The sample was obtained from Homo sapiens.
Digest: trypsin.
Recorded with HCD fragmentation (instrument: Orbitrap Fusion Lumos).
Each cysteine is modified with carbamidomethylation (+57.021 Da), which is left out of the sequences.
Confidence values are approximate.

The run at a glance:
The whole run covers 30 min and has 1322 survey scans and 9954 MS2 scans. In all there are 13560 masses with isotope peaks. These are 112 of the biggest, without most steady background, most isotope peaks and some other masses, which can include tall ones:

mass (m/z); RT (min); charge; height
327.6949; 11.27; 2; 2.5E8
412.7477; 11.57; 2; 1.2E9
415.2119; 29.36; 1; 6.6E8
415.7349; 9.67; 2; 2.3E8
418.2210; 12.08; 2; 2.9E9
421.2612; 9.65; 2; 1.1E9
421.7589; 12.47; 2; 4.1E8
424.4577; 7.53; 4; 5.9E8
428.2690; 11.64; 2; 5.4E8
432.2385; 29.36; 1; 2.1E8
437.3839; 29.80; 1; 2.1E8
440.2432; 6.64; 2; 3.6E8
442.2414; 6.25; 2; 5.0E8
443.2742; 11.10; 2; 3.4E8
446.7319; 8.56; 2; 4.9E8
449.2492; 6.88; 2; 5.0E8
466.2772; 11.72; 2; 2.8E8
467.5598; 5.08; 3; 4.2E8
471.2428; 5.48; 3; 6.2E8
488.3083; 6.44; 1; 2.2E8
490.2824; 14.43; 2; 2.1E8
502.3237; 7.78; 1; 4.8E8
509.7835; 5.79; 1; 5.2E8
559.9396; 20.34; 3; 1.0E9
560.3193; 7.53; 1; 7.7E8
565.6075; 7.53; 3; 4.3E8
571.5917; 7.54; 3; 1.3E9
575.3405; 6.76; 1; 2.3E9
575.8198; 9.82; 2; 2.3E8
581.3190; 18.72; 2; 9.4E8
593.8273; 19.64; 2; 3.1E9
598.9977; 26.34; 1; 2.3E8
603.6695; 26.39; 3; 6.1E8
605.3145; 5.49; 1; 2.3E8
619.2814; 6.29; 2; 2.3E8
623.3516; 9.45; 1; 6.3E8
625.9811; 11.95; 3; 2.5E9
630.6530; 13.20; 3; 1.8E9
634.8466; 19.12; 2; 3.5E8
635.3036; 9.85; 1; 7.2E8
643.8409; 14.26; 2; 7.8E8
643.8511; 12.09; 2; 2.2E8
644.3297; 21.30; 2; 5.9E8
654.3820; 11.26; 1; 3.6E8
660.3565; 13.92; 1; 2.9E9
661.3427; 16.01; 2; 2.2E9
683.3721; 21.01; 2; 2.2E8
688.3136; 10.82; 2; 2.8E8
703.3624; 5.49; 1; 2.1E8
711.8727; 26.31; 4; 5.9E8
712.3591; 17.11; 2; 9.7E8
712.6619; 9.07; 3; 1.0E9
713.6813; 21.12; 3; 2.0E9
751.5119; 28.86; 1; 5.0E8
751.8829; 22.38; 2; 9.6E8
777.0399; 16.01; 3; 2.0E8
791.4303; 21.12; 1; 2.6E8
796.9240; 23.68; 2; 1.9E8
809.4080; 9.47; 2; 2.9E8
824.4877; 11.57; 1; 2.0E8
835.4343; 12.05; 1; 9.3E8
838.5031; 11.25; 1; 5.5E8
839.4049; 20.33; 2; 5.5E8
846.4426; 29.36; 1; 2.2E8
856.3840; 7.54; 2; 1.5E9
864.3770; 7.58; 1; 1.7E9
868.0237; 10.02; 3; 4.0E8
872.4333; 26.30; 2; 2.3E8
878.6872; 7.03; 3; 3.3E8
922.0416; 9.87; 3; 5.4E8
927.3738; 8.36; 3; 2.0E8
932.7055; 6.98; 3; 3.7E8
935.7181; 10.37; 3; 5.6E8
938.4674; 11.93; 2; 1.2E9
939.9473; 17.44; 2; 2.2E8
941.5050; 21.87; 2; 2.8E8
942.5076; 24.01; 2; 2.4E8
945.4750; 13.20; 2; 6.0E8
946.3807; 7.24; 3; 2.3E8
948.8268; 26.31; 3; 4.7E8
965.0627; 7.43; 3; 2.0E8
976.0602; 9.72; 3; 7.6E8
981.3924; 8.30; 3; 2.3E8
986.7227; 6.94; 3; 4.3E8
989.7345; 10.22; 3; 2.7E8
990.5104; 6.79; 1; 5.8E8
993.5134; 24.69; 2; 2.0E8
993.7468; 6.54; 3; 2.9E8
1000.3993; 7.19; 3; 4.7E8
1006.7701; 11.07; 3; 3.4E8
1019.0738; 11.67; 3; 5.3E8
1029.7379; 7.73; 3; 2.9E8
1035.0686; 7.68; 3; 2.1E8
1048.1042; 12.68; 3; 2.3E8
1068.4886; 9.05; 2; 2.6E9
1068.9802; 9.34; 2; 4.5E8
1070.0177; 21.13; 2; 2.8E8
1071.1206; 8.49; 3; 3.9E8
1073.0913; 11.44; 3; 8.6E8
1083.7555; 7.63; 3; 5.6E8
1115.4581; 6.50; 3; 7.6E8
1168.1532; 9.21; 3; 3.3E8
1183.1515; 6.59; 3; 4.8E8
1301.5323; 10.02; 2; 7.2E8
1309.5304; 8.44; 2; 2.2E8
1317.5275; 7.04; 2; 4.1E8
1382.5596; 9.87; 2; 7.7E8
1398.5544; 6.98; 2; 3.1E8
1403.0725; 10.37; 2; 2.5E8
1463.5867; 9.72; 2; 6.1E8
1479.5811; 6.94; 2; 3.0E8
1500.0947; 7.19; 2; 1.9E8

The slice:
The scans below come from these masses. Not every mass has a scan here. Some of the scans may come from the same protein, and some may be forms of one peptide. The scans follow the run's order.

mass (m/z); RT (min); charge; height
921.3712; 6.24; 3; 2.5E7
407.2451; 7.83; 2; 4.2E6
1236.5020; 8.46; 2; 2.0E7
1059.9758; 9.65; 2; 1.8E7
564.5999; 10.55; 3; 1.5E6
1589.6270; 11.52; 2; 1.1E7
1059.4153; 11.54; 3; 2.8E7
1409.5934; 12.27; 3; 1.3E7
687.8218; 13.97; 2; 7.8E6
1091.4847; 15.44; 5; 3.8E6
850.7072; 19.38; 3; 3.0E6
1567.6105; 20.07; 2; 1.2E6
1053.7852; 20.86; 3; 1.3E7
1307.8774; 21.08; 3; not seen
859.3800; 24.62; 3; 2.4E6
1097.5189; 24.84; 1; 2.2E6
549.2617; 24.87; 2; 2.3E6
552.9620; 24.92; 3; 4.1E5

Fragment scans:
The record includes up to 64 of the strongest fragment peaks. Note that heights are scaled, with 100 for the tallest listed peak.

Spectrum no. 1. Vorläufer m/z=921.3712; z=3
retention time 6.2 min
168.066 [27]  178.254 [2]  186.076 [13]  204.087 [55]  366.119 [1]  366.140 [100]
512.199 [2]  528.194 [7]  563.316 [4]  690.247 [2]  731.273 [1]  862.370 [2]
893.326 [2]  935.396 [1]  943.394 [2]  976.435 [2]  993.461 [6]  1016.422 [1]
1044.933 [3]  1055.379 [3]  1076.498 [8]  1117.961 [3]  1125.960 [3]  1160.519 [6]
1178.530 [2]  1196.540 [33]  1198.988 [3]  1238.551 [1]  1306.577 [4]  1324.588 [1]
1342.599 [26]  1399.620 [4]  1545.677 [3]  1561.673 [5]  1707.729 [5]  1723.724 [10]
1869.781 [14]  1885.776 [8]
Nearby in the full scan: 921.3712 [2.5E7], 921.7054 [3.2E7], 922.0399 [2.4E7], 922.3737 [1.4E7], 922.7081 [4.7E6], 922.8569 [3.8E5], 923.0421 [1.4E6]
Identified fragments: -
Possible identities: no peptide assigned

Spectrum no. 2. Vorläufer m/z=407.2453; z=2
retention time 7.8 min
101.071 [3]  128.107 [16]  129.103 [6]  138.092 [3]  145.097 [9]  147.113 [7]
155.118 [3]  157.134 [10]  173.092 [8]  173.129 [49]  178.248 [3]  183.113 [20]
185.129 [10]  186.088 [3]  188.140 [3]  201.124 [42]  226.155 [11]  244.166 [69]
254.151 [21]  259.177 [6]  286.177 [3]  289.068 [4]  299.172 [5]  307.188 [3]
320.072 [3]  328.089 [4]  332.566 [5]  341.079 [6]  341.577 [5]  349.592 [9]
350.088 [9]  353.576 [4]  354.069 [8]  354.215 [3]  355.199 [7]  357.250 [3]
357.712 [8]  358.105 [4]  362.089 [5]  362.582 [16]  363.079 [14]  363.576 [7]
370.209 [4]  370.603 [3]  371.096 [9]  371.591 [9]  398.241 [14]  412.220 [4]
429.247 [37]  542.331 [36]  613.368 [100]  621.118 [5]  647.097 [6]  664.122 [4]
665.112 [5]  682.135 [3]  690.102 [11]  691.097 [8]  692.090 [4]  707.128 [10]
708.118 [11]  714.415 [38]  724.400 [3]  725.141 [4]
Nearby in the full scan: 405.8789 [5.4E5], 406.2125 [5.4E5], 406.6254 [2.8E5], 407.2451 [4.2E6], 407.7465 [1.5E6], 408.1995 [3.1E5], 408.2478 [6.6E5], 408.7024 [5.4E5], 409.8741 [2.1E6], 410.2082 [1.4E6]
Identified fragments: -
Possible identities: unassigned

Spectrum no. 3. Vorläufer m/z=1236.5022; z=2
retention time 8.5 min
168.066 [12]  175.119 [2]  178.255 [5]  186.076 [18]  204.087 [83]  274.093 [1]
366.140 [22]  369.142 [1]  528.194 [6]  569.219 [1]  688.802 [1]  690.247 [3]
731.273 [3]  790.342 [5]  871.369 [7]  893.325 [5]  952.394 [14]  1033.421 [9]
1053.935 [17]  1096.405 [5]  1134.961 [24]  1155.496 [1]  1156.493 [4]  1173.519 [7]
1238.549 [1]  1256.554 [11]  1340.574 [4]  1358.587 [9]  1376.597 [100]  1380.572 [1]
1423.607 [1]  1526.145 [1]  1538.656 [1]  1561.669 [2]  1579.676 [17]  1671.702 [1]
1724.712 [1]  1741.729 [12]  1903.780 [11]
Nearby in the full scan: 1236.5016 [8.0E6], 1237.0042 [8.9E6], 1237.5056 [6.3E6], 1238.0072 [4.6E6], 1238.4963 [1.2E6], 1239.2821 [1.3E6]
Identified fragments: -
Possible identities: not identified

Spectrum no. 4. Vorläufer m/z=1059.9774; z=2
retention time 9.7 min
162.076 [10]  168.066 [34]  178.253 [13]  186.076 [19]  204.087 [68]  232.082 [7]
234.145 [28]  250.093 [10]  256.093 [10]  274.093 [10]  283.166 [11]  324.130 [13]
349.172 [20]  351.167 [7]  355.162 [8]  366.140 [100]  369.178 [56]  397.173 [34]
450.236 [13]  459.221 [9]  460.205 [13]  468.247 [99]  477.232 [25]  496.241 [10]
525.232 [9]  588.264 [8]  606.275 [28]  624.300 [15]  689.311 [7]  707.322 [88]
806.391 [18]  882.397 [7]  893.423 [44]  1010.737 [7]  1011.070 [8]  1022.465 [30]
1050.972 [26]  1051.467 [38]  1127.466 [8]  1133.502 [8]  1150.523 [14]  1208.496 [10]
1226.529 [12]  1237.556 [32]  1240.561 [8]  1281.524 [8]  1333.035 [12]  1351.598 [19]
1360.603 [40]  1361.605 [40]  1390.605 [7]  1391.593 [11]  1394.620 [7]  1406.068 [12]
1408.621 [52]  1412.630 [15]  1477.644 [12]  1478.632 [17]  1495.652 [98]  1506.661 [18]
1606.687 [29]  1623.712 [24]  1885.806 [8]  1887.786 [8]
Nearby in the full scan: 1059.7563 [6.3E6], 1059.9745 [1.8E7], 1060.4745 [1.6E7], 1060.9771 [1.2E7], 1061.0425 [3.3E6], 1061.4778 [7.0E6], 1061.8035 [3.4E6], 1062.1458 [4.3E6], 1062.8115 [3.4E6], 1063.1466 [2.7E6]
Identified fragments: 234.145 is y2 +SK, 349.172 is y3 +D, 477.232 is y4 +Q, 606.275 is y5 +E, 707.322 is y6 +T, 806.391 is y7 +V, 893.423 is y8 +S, 1022.465 is y9 +E, 1150.523 is y10 +Q, 1237.556 is y11 +S, 1351.598 is y12 +N, 1408.621 is y13 +G, 1495.652 is y14 +S, 1623.712 is y15 +Q, 496.241 is b5, 624.300 is b6 +Q, 882.397 is b9 +SGN, 1226.529 is b12 +SQE, 1412.630 is b14 +SV, 1885.806 is b18, 459.221 is y4-H2O, 460.205 is y4-NH3, 588.264 is y5-H2O, 689.311 is y6-H2O, 1133.502 is y10-NH3, 1390.605 is y13-H2O, 1391.593 is y13-NH3, 1477.644 is y14-H2O, 1478.632 is y14-NH3, 1606.687 is y15-NH3, 1394.620 is b14-H2O, 468.247 is a5, 1050.972 is p-H2O++, 1051.467 is p-NH3++, 397.173 is DN[Ammonia-loss]AL internal
Possible identities: {"VDN[Ammonia-loss]ALQSGNSQESVTEQDSK": 0.70}

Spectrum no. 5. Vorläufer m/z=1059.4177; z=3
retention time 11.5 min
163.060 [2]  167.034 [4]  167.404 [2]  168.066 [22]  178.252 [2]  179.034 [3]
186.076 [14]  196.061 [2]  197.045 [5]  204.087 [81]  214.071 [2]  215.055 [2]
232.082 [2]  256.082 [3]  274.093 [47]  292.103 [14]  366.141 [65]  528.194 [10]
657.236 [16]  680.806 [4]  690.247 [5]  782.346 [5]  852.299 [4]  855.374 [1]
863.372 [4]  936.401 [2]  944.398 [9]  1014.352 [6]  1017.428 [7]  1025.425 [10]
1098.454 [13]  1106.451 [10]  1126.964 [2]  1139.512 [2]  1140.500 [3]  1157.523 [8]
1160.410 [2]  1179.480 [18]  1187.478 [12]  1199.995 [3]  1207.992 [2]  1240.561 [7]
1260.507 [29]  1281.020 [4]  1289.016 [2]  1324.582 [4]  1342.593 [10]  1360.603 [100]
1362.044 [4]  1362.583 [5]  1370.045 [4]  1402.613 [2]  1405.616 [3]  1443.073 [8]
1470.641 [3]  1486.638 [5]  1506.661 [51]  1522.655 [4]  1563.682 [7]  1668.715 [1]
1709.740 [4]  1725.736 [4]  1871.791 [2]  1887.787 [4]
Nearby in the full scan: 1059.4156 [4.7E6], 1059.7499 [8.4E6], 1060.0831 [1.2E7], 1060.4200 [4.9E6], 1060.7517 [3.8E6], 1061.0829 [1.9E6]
Identified fragments: -
Possible identities: unidentified

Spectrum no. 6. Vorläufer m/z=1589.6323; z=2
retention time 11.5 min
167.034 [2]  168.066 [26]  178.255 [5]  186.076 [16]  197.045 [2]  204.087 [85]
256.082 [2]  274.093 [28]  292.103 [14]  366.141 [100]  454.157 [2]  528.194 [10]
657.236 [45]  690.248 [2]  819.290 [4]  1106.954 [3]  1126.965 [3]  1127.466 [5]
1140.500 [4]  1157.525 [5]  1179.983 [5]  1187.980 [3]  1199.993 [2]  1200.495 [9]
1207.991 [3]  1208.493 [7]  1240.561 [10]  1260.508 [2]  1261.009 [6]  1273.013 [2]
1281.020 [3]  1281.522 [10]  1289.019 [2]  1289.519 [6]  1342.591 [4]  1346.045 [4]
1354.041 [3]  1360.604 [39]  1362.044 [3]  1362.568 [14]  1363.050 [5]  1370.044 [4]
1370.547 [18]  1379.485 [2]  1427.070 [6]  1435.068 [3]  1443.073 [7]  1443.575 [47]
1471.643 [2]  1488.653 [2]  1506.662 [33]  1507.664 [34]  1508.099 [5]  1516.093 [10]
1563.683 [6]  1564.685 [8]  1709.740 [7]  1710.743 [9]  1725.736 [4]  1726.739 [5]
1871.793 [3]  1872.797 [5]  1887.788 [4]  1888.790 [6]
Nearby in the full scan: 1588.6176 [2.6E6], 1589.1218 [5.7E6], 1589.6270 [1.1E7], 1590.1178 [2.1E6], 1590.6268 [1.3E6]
Identified fragments: -
Possible identities: no confident match

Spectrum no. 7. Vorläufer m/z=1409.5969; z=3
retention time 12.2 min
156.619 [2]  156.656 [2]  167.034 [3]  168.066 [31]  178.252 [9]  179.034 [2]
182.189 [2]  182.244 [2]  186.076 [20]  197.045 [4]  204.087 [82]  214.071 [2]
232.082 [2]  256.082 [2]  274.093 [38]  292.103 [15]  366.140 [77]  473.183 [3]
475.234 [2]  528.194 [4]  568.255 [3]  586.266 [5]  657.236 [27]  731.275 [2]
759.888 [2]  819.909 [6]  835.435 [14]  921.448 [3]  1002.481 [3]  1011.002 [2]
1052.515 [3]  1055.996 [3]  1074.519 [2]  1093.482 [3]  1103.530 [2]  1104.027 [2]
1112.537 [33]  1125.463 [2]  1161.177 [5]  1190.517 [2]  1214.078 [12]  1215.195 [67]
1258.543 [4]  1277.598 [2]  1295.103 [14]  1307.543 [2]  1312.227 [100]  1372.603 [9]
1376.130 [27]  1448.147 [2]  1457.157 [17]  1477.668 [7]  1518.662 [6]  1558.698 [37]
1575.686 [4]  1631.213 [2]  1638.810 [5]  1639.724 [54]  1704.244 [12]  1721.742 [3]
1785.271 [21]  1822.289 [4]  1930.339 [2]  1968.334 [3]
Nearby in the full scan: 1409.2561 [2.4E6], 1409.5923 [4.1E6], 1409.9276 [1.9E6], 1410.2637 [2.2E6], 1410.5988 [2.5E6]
Identified fragments: -
Possible identities: unidentified

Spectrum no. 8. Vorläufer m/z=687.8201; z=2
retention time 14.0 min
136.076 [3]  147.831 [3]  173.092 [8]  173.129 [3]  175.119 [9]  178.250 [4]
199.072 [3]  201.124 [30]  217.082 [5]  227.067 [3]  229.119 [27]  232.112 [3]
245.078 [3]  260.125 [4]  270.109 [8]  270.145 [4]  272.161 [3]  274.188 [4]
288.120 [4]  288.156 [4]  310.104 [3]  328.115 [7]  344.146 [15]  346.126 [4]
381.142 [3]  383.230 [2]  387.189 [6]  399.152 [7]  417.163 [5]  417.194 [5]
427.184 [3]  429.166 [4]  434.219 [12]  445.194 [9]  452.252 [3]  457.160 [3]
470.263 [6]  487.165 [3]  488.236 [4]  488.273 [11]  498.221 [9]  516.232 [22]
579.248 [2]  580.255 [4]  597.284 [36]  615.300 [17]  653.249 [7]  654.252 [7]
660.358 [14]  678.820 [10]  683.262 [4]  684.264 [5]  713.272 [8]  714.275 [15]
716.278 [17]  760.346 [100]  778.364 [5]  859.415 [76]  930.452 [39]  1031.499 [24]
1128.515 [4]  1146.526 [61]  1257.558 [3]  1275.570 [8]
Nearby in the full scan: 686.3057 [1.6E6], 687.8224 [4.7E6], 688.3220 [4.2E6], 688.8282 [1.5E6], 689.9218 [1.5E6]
Identified fragments: -
Possible identities: not identified

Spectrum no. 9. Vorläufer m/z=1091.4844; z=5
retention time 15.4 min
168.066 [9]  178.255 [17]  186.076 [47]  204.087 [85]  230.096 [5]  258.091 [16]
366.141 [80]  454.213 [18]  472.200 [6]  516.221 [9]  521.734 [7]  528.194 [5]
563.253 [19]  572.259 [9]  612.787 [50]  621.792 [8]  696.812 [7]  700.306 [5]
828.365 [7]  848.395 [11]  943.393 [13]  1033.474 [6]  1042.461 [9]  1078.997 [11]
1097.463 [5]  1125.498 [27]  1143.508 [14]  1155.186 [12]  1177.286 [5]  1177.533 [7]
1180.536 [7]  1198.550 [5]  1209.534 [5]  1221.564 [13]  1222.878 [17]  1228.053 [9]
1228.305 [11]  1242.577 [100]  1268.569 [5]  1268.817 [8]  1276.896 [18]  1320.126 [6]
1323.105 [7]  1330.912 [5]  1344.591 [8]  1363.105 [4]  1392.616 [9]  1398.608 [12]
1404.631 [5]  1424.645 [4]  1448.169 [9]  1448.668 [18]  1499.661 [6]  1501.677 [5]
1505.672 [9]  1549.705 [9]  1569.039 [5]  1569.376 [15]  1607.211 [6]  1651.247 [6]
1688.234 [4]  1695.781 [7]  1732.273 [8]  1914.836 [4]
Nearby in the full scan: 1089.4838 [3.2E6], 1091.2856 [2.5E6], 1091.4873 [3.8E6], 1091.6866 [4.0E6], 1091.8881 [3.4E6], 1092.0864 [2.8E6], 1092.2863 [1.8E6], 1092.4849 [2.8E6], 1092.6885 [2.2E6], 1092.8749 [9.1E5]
Identified fragments: -
Possible identities: no reliable match

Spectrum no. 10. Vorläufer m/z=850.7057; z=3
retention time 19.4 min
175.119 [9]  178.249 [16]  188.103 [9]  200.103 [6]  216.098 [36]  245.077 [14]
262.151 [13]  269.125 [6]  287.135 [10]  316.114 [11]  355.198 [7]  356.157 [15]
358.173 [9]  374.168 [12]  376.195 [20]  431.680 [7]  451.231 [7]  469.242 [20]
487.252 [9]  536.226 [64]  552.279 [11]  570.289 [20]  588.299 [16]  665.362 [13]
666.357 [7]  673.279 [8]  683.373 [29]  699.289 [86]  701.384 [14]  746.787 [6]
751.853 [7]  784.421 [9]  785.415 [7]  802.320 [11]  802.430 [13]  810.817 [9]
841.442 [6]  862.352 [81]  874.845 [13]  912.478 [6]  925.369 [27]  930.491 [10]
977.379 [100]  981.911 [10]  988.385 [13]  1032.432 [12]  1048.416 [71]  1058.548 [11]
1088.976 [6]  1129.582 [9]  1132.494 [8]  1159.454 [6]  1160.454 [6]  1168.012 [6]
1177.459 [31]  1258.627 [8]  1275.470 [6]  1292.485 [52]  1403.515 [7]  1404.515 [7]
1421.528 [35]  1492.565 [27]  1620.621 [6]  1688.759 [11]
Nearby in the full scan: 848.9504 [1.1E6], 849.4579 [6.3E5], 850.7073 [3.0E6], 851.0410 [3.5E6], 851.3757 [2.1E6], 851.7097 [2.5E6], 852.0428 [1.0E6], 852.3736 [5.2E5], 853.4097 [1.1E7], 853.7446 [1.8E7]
Identified fragments: 175.119 is y1 +R, 262.151 is y2 +S, 376.195 is y3 +N, 536.226 is y4 +C, 699.289 is y5 +Y, 862.352 is y6 +Y, 431.680 is y6++, 977.379 is y7 +D, 1048.416 is y8 +A, 1177.459 is y9 +E, 1292.485 is y10 +D, 1421.528 is y11 +E, 1492.565 is y12 +A, 746.787 is y12++, 1620.621 is y13 +Q, 810.817 is y13++, 874.845 is y15++ +GA, 925.369 is y16++ +T, 981.911 is y17++ +I, 1032.432 is y18++ +T, 1088.976 is y19++ +L, 1132.494 is y20++ +S, 1168.012 is y21++ +A, 216.098 is b2 +NT, 287.135 is b3 +A, 374.168 is b4 +S, 487.252 is b5 +L, 588.299 is b6 +T, 701.384 is b7 +I, 802.430 is b8 +T, 930.491 is b10 +GA, 1058.548 is b11 +Q, 1129.582 is b12 +A, 1258.627 is b13 +E, 1688.759 is b17, 1159.454 is y9-H2O, 1275.470 is y10-NH3, 1403.515 is y11-H2O, 269.125 is b3-H2O, 356.157 is b4-H2O, 469.242 is b5-H2O, 570.289 is b6-H2O, 683.373 is b7-H2O, 784.421 is b8-H2O, 841.442 is b9-H2O, 912.478 is b10-H2O, 188.103 is a2, 200.103 is AQ internal, 245.077 is ED internal, 316.114 is AED internal, 358.173 is TGAQ internal, 1160.454 is y9-H2O isotope, 1404.515 is y11-H2O isotope
Possible identities: {"NTASLTITGAQAEDEADYYCNSR": 0.99}

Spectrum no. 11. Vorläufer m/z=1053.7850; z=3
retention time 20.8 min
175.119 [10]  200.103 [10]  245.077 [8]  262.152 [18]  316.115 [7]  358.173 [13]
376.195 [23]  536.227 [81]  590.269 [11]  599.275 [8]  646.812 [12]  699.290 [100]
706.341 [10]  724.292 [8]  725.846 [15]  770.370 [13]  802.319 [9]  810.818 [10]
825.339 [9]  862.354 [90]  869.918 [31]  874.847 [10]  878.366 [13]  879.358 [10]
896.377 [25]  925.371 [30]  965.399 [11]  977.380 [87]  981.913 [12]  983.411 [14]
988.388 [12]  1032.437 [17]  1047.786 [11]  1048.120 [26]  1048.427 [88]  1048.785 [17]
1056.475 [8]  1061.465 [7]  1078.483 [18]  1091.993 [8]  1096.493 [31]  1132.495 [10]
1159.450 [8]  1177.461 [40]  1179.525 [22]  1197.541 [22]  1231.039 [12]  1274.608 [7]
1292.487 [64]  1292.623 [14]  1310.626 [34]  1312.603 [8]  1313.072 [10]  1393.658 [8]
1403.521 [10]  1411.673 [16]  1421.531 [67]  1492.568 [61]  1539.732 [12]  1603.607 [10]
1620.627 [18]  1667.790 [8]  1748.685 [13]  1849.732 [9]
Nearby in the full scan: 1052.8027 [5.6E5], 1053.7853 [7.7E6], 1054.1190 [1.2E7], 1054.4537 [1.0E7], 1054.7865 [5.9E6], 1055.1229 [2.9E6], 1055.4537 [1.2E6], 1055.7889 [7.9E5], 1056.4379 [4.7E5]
Compared with scan 10, this peptide measures about 609.24 Da heavier. Recurring here: that scan's y12, y13, y13++, y15++, y16++, y17++, y18++ and y20++. Shifted by that mass: scan 10's b2 to 825.339 (b9 here), b3 to 896.377 (b10 here), b4 to 983.411 (b11 here), b5 to 1096.493 (b12 here), b6 to 1197.541 (b13 here).
Identified fragments: 175.119 is y1 +R, 262.152 is y2 +S, 376.195 is y3 +N, 536.227 is y4 +C, 699.290 is y5 +Y, 862.354 is y6 +Y, 977.380 is y7 +D, 1048.427 is y8 +A, 1177.461 is y9 +E, 1292.487 is y10 +D, 1421.531 is y11 +E, 1492.568 is y12 +A, 1620.627 is y13 +Q, 810.818 is y13++, 1748.685 is y15 +GA, 874.847 is y15++, 1849.732 is y16 +T, 925.371 is y16++, 981.913 is y17++ +I, 1032.437 is y18++ +T, 1132.495 is y20++ +SL, 724.292 is b8, 825.339 is b9 +T, 896.377 is b10 +A, 983.411 is b11 +S, 1096.493 is b12 +L, 1197.541 is b13 +T, 1310.626 is b14 +I, 1411.673 is b15 +T, 1539.732 is b17 +GA, 1667.790 is b18 +Q, 1159.450 is y9-H2O, 1403.521 is y11-H2O, 1603.607 is y13-NH3, 878.366 is b10-H2O, 879.358 is b10-NH3, 965.399 is b11-H2O, 1078.483 is b12-H2O, 1179.525 is b13-H2O, 1292.623 is b14-H2O, 1393.658 is b15-H2O, 1047.786 is p-H2O+++, 1048.120 is p-NH3+++, 200.103 is AQ internal, 245.077 is ED internal, 316.115 is AED internal, 358.173 is TGAQ internal
Possible identities: {"FSGSSSGNTASLTITGAQAEDEADYYCNSR": 0.99}

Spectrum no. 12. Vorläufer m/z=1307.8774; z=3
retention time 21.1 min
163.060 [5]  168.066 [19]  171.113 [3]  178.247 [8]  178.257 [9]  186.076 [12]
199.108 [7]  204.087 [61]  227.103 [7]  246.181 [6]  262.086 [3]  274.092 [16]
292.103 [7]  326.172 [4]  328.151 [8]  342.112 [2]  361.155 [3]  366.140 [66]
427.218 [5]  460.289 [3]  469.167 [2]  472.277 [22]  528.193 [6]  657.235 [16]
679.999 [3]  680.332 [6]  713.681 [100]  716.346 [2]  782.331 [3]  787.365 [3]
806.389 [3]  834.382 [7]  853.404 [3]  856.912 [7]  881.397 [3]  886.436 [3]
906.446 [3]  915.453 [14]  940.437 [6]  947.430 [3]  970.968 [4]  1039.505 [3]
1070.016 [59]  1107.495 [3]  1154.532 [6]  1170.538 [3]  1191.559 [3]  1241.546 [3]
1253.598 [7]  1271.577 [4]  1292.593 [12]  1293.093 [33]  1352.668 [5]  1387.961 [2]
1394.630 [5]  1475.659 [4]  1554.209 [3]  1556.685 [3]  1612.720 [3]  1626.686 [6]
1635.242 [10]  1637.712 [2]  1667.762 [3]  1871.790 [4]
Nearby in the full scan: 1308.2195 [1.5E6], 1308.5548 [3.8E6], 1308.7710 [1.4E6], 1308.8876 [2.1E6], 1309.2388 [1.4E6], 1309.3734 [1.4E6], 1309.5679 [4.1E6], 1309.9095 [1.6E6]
Identified fragments: -
Possible identities: unidentified

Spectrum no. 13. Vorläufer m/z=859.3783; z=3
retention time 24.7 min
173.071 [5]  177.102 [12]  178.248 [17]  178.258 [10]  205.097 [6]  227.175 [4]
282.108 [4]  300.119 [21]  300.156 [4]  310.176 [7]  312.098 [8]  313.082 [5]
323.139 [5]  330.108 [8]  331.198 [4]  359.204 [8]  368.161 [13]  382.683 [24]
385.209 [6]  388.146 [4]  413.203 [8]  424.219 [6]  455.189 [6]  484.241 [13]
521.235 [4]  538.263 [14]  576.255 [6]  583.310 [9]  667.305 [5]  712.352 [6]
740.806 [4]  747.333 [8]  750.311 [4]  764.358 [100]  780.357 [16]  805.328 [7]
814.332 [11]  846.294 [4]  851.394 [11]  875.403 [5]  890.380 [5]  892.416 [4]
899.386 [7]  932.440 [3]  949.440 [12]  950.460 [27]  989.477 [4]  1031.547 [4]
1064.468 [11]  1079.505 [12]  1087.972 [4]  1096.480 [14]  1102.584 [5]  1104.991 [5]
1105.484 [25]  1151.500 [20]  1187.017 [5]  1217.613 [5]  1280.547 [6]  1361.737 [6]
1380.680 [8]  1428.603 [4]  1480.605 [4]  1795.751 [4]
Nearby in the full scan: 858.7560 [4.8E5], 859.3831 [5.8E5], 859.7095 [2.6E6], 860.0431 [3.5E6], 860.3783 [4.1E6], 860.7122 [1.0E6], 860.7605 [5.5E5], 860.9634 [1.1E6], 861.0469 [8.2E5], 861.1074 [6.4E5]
Identified fragments: 310.176 is y2 +YK, 424.219 is y3 +N, 538.263 is y4 +N, 667.305 is y5 +E, 764.358 is y6 +P, 382.683 is y6++, 892.416 is y7 +Q, 949.440 is y8 +G, 1104.991 is y19++, 205.097 is b2 +GF, 368.161 is b3 +Y, 780.357 is b7, 521.235 is y4-NH3, 747.333 is y6-NH3, 890.380 is y15-NH3++, 1096.480 is y19-NH3++, 1795.751 is b16-NH3, 177.102 is a2, 282.108 is PSD-H2O internal, 300.119 is PSD internal, 388.146 is ESNG internal, 413.203 is PSDI internal, 455.189 is PENN internal
Possible identities: {"GFYPSDISVEW[Oxidation]ESNGQPENNYK": 0.35}

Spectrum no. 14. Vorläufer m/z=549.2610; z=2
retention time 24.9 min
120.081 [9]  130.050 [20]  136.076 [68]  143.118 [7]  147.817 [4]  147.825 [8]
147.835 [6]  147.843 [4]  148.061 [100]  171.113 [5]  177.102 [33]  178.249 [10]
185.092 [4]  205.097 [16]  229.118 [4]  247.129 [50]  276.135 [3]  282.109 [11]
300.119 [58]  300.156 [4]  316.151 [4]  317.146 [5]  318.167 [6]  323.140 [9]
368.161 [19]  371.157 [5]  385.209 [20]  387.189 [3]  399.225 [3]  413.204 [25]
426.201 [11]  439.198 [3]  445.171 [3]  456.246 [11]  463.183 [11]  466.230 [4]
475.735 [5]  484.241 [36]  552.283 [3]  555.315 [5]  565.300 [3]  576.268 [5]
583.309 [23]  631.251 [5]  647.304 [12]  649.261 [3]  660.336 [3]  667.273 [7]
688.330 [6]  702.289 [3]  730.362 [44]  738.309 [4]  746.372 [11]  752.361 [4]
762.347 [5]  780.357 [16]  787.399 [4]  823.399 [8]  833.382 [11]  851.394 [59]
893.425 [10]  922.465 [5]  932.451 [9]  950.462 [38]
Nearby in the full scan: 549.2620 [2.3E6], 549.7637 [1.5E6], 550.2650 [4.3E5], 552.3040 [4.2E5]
Identified fragments: 148.061 is y1 +E, 247.129 is y2 +V, 318.167 is y3 +A, 730.362 is y7, 893.425 is y8 +Y, 205.097 is b2 +GF, 368.161 is b3 +Y, 667.273 is b6 +PSD, 780.357 is b7 +I, 851.394 is b8 +A, 950.462 is b9 +V, 130.050 is y1-H2O, 229.118 is y2-H2O, 300.156 is y3-H2O, 649.261 is b6-H2O, 762.347 is b7-H2O, 833.382 is b8-H2O, 932.451 is b9-H2O, 177.102 is a2, 752.361 is a7, 823.399 is a8, 922.465 is a9, 143.118 is AV-CO internal, 171.113 is AV internal, 185.092 is PS internal, 282.109 is PSD-H2O internal, 300.119 is PSD internal, 316.151 is SDI internal, 387.189 is SDIA internal, 399.225 is DIAV internal, 413.204 is PSDI internal, 463.183 is YPSD internal, 484.241 is PSDIA internal, 583.309 is PSDIAV internal, 120.081 is imm. F, 136.076 is imm. Y
Possible identities: {"GFYPSDIAVE": 0.99}

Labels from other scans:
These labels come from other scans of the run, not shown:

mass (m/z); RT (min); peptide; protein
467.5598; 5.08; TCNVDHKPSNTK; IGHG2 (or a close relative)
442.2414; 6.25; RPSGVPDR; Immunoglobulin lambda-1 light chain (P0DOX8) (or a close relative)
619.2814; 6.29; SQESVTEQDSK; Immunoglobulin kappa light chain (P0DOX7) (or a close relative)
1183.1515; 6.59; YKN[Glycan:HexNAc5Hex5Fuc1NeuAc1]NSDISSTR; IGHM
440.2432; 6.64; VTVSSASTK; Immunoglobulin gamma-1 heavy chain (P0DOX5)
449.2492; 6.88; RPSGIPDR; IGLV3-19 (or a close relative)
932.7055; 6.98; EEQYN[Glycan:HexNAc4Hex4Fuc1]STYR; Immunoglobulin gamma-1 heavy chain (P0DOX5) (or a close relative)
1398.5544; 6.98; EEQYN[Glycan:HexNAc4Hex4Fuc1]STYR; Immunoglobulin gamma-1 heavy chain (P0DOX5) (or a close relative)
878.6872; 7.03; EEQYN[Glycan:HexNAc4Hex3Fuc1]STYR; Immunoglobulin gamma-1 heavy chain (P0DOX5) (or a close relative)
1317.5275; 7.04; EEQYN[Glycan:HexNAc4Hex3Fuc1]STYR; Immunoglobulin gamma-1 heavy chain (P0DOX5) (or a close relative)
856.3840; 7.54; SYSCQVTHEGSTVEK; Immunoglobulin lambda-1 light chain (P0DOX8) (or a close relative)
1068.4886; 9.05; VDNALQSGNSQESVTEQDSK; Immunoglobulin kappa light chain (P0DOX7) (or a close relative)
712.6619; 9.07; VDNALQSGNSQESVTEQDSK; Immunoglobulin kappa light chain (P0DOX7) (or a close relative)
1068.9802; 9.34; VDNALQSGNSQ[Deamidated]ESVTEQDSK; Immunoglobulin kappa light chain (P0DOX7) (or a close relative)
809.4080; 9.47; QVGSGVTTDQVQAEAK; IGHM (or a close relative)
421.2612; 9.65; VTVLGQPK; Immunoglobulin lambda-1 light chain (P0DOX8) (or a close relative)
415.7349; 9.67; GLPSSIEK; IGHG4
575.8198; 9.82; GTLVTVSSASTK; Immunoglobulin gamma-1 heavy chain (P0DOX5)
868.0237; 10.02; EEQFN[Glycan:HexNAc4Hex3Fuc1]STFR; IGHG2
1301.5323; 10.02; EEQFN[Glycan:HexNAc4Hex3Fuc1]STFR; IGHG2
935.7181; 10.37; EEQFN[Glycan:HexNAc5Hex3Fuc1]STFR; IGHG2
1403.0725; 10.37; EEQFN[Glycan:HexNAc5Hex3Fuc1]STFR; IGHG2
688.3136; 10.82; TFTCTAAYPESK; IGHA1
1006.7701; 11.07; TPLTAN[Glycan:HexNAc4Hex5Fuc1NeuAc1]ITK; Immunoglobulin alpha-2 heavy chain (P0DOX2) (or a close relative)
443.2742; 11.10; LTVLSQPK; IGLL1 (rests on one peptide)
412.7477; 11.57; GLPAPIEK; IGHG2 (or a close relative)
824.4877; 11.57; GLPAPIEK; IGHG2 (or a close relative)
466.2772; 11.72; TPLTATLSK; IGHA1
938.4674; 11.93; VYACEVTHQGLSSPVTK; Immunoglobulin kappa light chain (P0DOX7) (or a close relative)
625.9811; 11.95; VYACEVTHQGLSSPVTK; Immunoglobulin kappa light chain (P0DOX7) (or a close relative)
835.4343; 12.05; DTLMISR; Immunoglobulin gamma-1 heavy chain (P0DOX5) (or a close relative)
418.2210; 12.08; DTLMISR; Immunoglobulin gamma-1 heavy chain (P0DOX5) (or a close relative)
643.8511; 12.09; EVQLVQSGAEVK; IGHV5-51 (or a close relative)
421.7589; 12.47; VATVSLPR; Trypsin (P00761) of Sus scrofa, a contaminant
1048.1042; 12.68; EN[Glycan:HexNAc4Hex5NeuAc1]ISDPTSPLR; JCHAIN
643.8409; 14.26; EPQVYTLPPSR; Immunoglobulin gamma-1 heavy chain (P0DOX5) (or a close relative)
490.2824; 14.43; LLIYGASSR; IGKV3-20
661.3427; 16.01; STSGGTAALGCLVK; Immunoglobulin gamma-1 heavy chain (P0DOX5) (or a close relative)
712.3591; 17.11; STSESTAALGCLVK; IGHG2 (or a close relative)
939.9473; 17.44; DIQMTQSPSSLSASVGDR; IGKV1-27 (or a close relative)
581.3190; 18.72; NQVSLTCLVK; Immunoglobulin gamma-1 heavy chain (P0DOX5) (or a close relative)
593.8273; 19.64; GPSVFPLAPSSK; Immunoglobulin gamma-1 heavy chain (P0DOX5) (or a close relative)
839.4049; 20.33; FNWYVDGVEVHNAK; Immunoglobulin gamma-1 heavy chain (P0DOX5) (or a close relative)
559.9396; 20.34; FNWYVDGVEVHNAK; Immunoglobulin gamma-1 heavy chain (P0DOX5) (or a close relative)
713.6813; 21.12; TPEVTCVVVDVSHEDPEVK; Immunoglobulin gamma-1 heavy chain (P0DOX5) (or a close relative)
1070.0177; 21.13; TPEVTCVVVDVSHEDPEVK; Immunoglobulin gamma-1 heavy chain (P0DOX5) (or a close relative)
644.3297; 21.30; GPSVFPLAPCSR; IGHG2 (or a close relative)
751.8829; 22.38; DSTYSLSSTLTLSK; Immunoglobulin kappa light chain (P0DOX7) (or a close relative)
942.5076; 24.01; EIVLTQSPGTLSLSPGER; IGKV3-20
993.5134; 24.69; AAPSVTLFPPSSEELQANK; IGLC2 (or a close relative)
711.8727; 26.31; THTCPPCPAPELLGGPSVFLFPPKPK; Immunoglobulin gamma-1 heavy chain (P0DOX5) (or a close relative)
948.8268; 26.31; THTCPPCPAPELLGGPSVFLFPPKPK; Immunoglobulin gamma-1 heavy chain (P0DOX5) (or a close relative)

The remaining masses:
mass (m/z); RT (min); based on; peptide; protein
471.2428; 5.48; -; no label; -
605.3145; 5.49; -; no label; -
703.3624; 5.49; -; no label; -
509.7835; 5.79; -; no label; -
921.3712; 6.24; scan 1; no label; -
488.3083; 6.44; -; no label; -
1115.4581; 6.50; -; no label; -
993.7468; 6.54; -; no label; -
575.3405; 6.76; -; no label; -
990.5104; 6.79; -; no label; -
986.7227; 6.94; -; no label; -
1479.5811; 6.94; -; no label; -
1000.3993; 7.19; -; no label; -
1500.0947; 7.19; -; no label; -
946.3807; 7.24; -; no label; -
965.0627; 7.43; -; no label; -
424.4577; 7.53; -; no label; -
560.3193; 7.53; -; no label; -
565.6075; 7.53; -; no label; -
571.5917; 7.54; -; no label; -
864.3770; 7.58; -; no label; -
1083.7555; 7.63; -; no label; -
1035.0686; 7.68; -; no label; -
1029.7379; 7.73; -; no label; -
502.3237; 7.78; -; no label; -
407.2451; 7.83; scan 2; no label; -
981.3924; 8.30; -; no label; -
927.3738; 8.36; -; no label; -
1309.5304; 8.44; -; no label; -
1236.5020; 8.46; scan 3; no label; -
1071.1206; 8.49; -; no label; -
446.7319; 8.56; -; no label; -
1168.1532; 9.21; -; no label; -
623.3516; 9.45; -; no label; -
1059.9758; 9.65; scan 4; VDN[Ammonia-loss]ALQSGNSQESVTEQDSK (uncertain); Immunoglobulin kappa light chain (P0DOX7) (or a close relative), if the peptide is right
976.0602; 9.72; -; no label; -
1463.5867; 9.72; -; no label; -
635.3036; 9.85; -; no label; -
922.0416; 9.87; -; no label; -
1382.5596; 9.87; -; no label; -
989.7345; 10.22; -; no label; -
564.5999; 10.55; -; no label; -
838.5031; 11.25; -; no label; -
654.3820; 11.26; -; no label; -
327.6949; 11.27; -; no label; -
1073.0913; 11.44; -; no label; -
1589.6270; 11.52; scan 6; no label; -
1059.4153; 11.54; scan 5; no label; -
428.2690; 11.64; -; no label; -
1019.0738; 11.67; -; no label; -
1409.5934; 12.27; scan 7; no label; -
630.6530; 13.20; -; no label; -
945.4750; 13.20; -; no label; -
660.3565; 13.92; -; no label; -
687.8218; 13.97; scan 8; no label; -
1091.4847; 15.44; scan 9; no label; -
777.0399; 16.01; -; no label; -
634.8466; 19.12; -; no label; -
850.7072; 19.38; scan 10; NTASLTITGAQAEDEADYYCNSR; IGLV3-19
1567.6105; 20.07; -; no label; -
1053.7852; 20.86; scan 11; FSGSSSGNTASLTITGAQAEDEADYYCNSR; IGLV3-19
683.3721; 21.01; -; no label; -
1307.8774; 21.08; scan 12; no label; -
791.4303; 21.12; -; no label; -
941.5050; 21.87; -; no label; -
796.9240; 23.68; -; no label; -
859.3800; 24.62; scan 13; GFYPSDISVEW[Oxidation]ESNGQPENNYK (only a guess); IGHG2, if the peptide is right
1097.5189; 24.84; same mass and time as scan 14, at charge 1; GFYPSDIAVE; Immunoglobulin gamma-1 heavy chain (P0DOX5) (or a close relative)
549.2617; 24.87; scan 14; GFYPSDIAVE; Immunoglobulin gamma-1 heavy chain (P0DOX5) (or a close relative)
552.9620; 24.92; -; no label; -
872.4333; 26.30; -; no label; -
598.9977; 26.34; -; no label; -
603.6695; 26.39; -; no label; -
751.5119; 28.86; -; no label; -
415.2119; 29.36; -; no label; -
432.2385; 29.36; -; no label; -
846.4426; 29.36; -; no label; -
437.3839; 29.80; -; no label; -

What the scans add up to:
- Scans 10 and 11: 2 peptides of Immunoglobulin lambda variable 3-19 (IGLV3-19, P01714). These scans cover residues 80-109 of its 112 residues.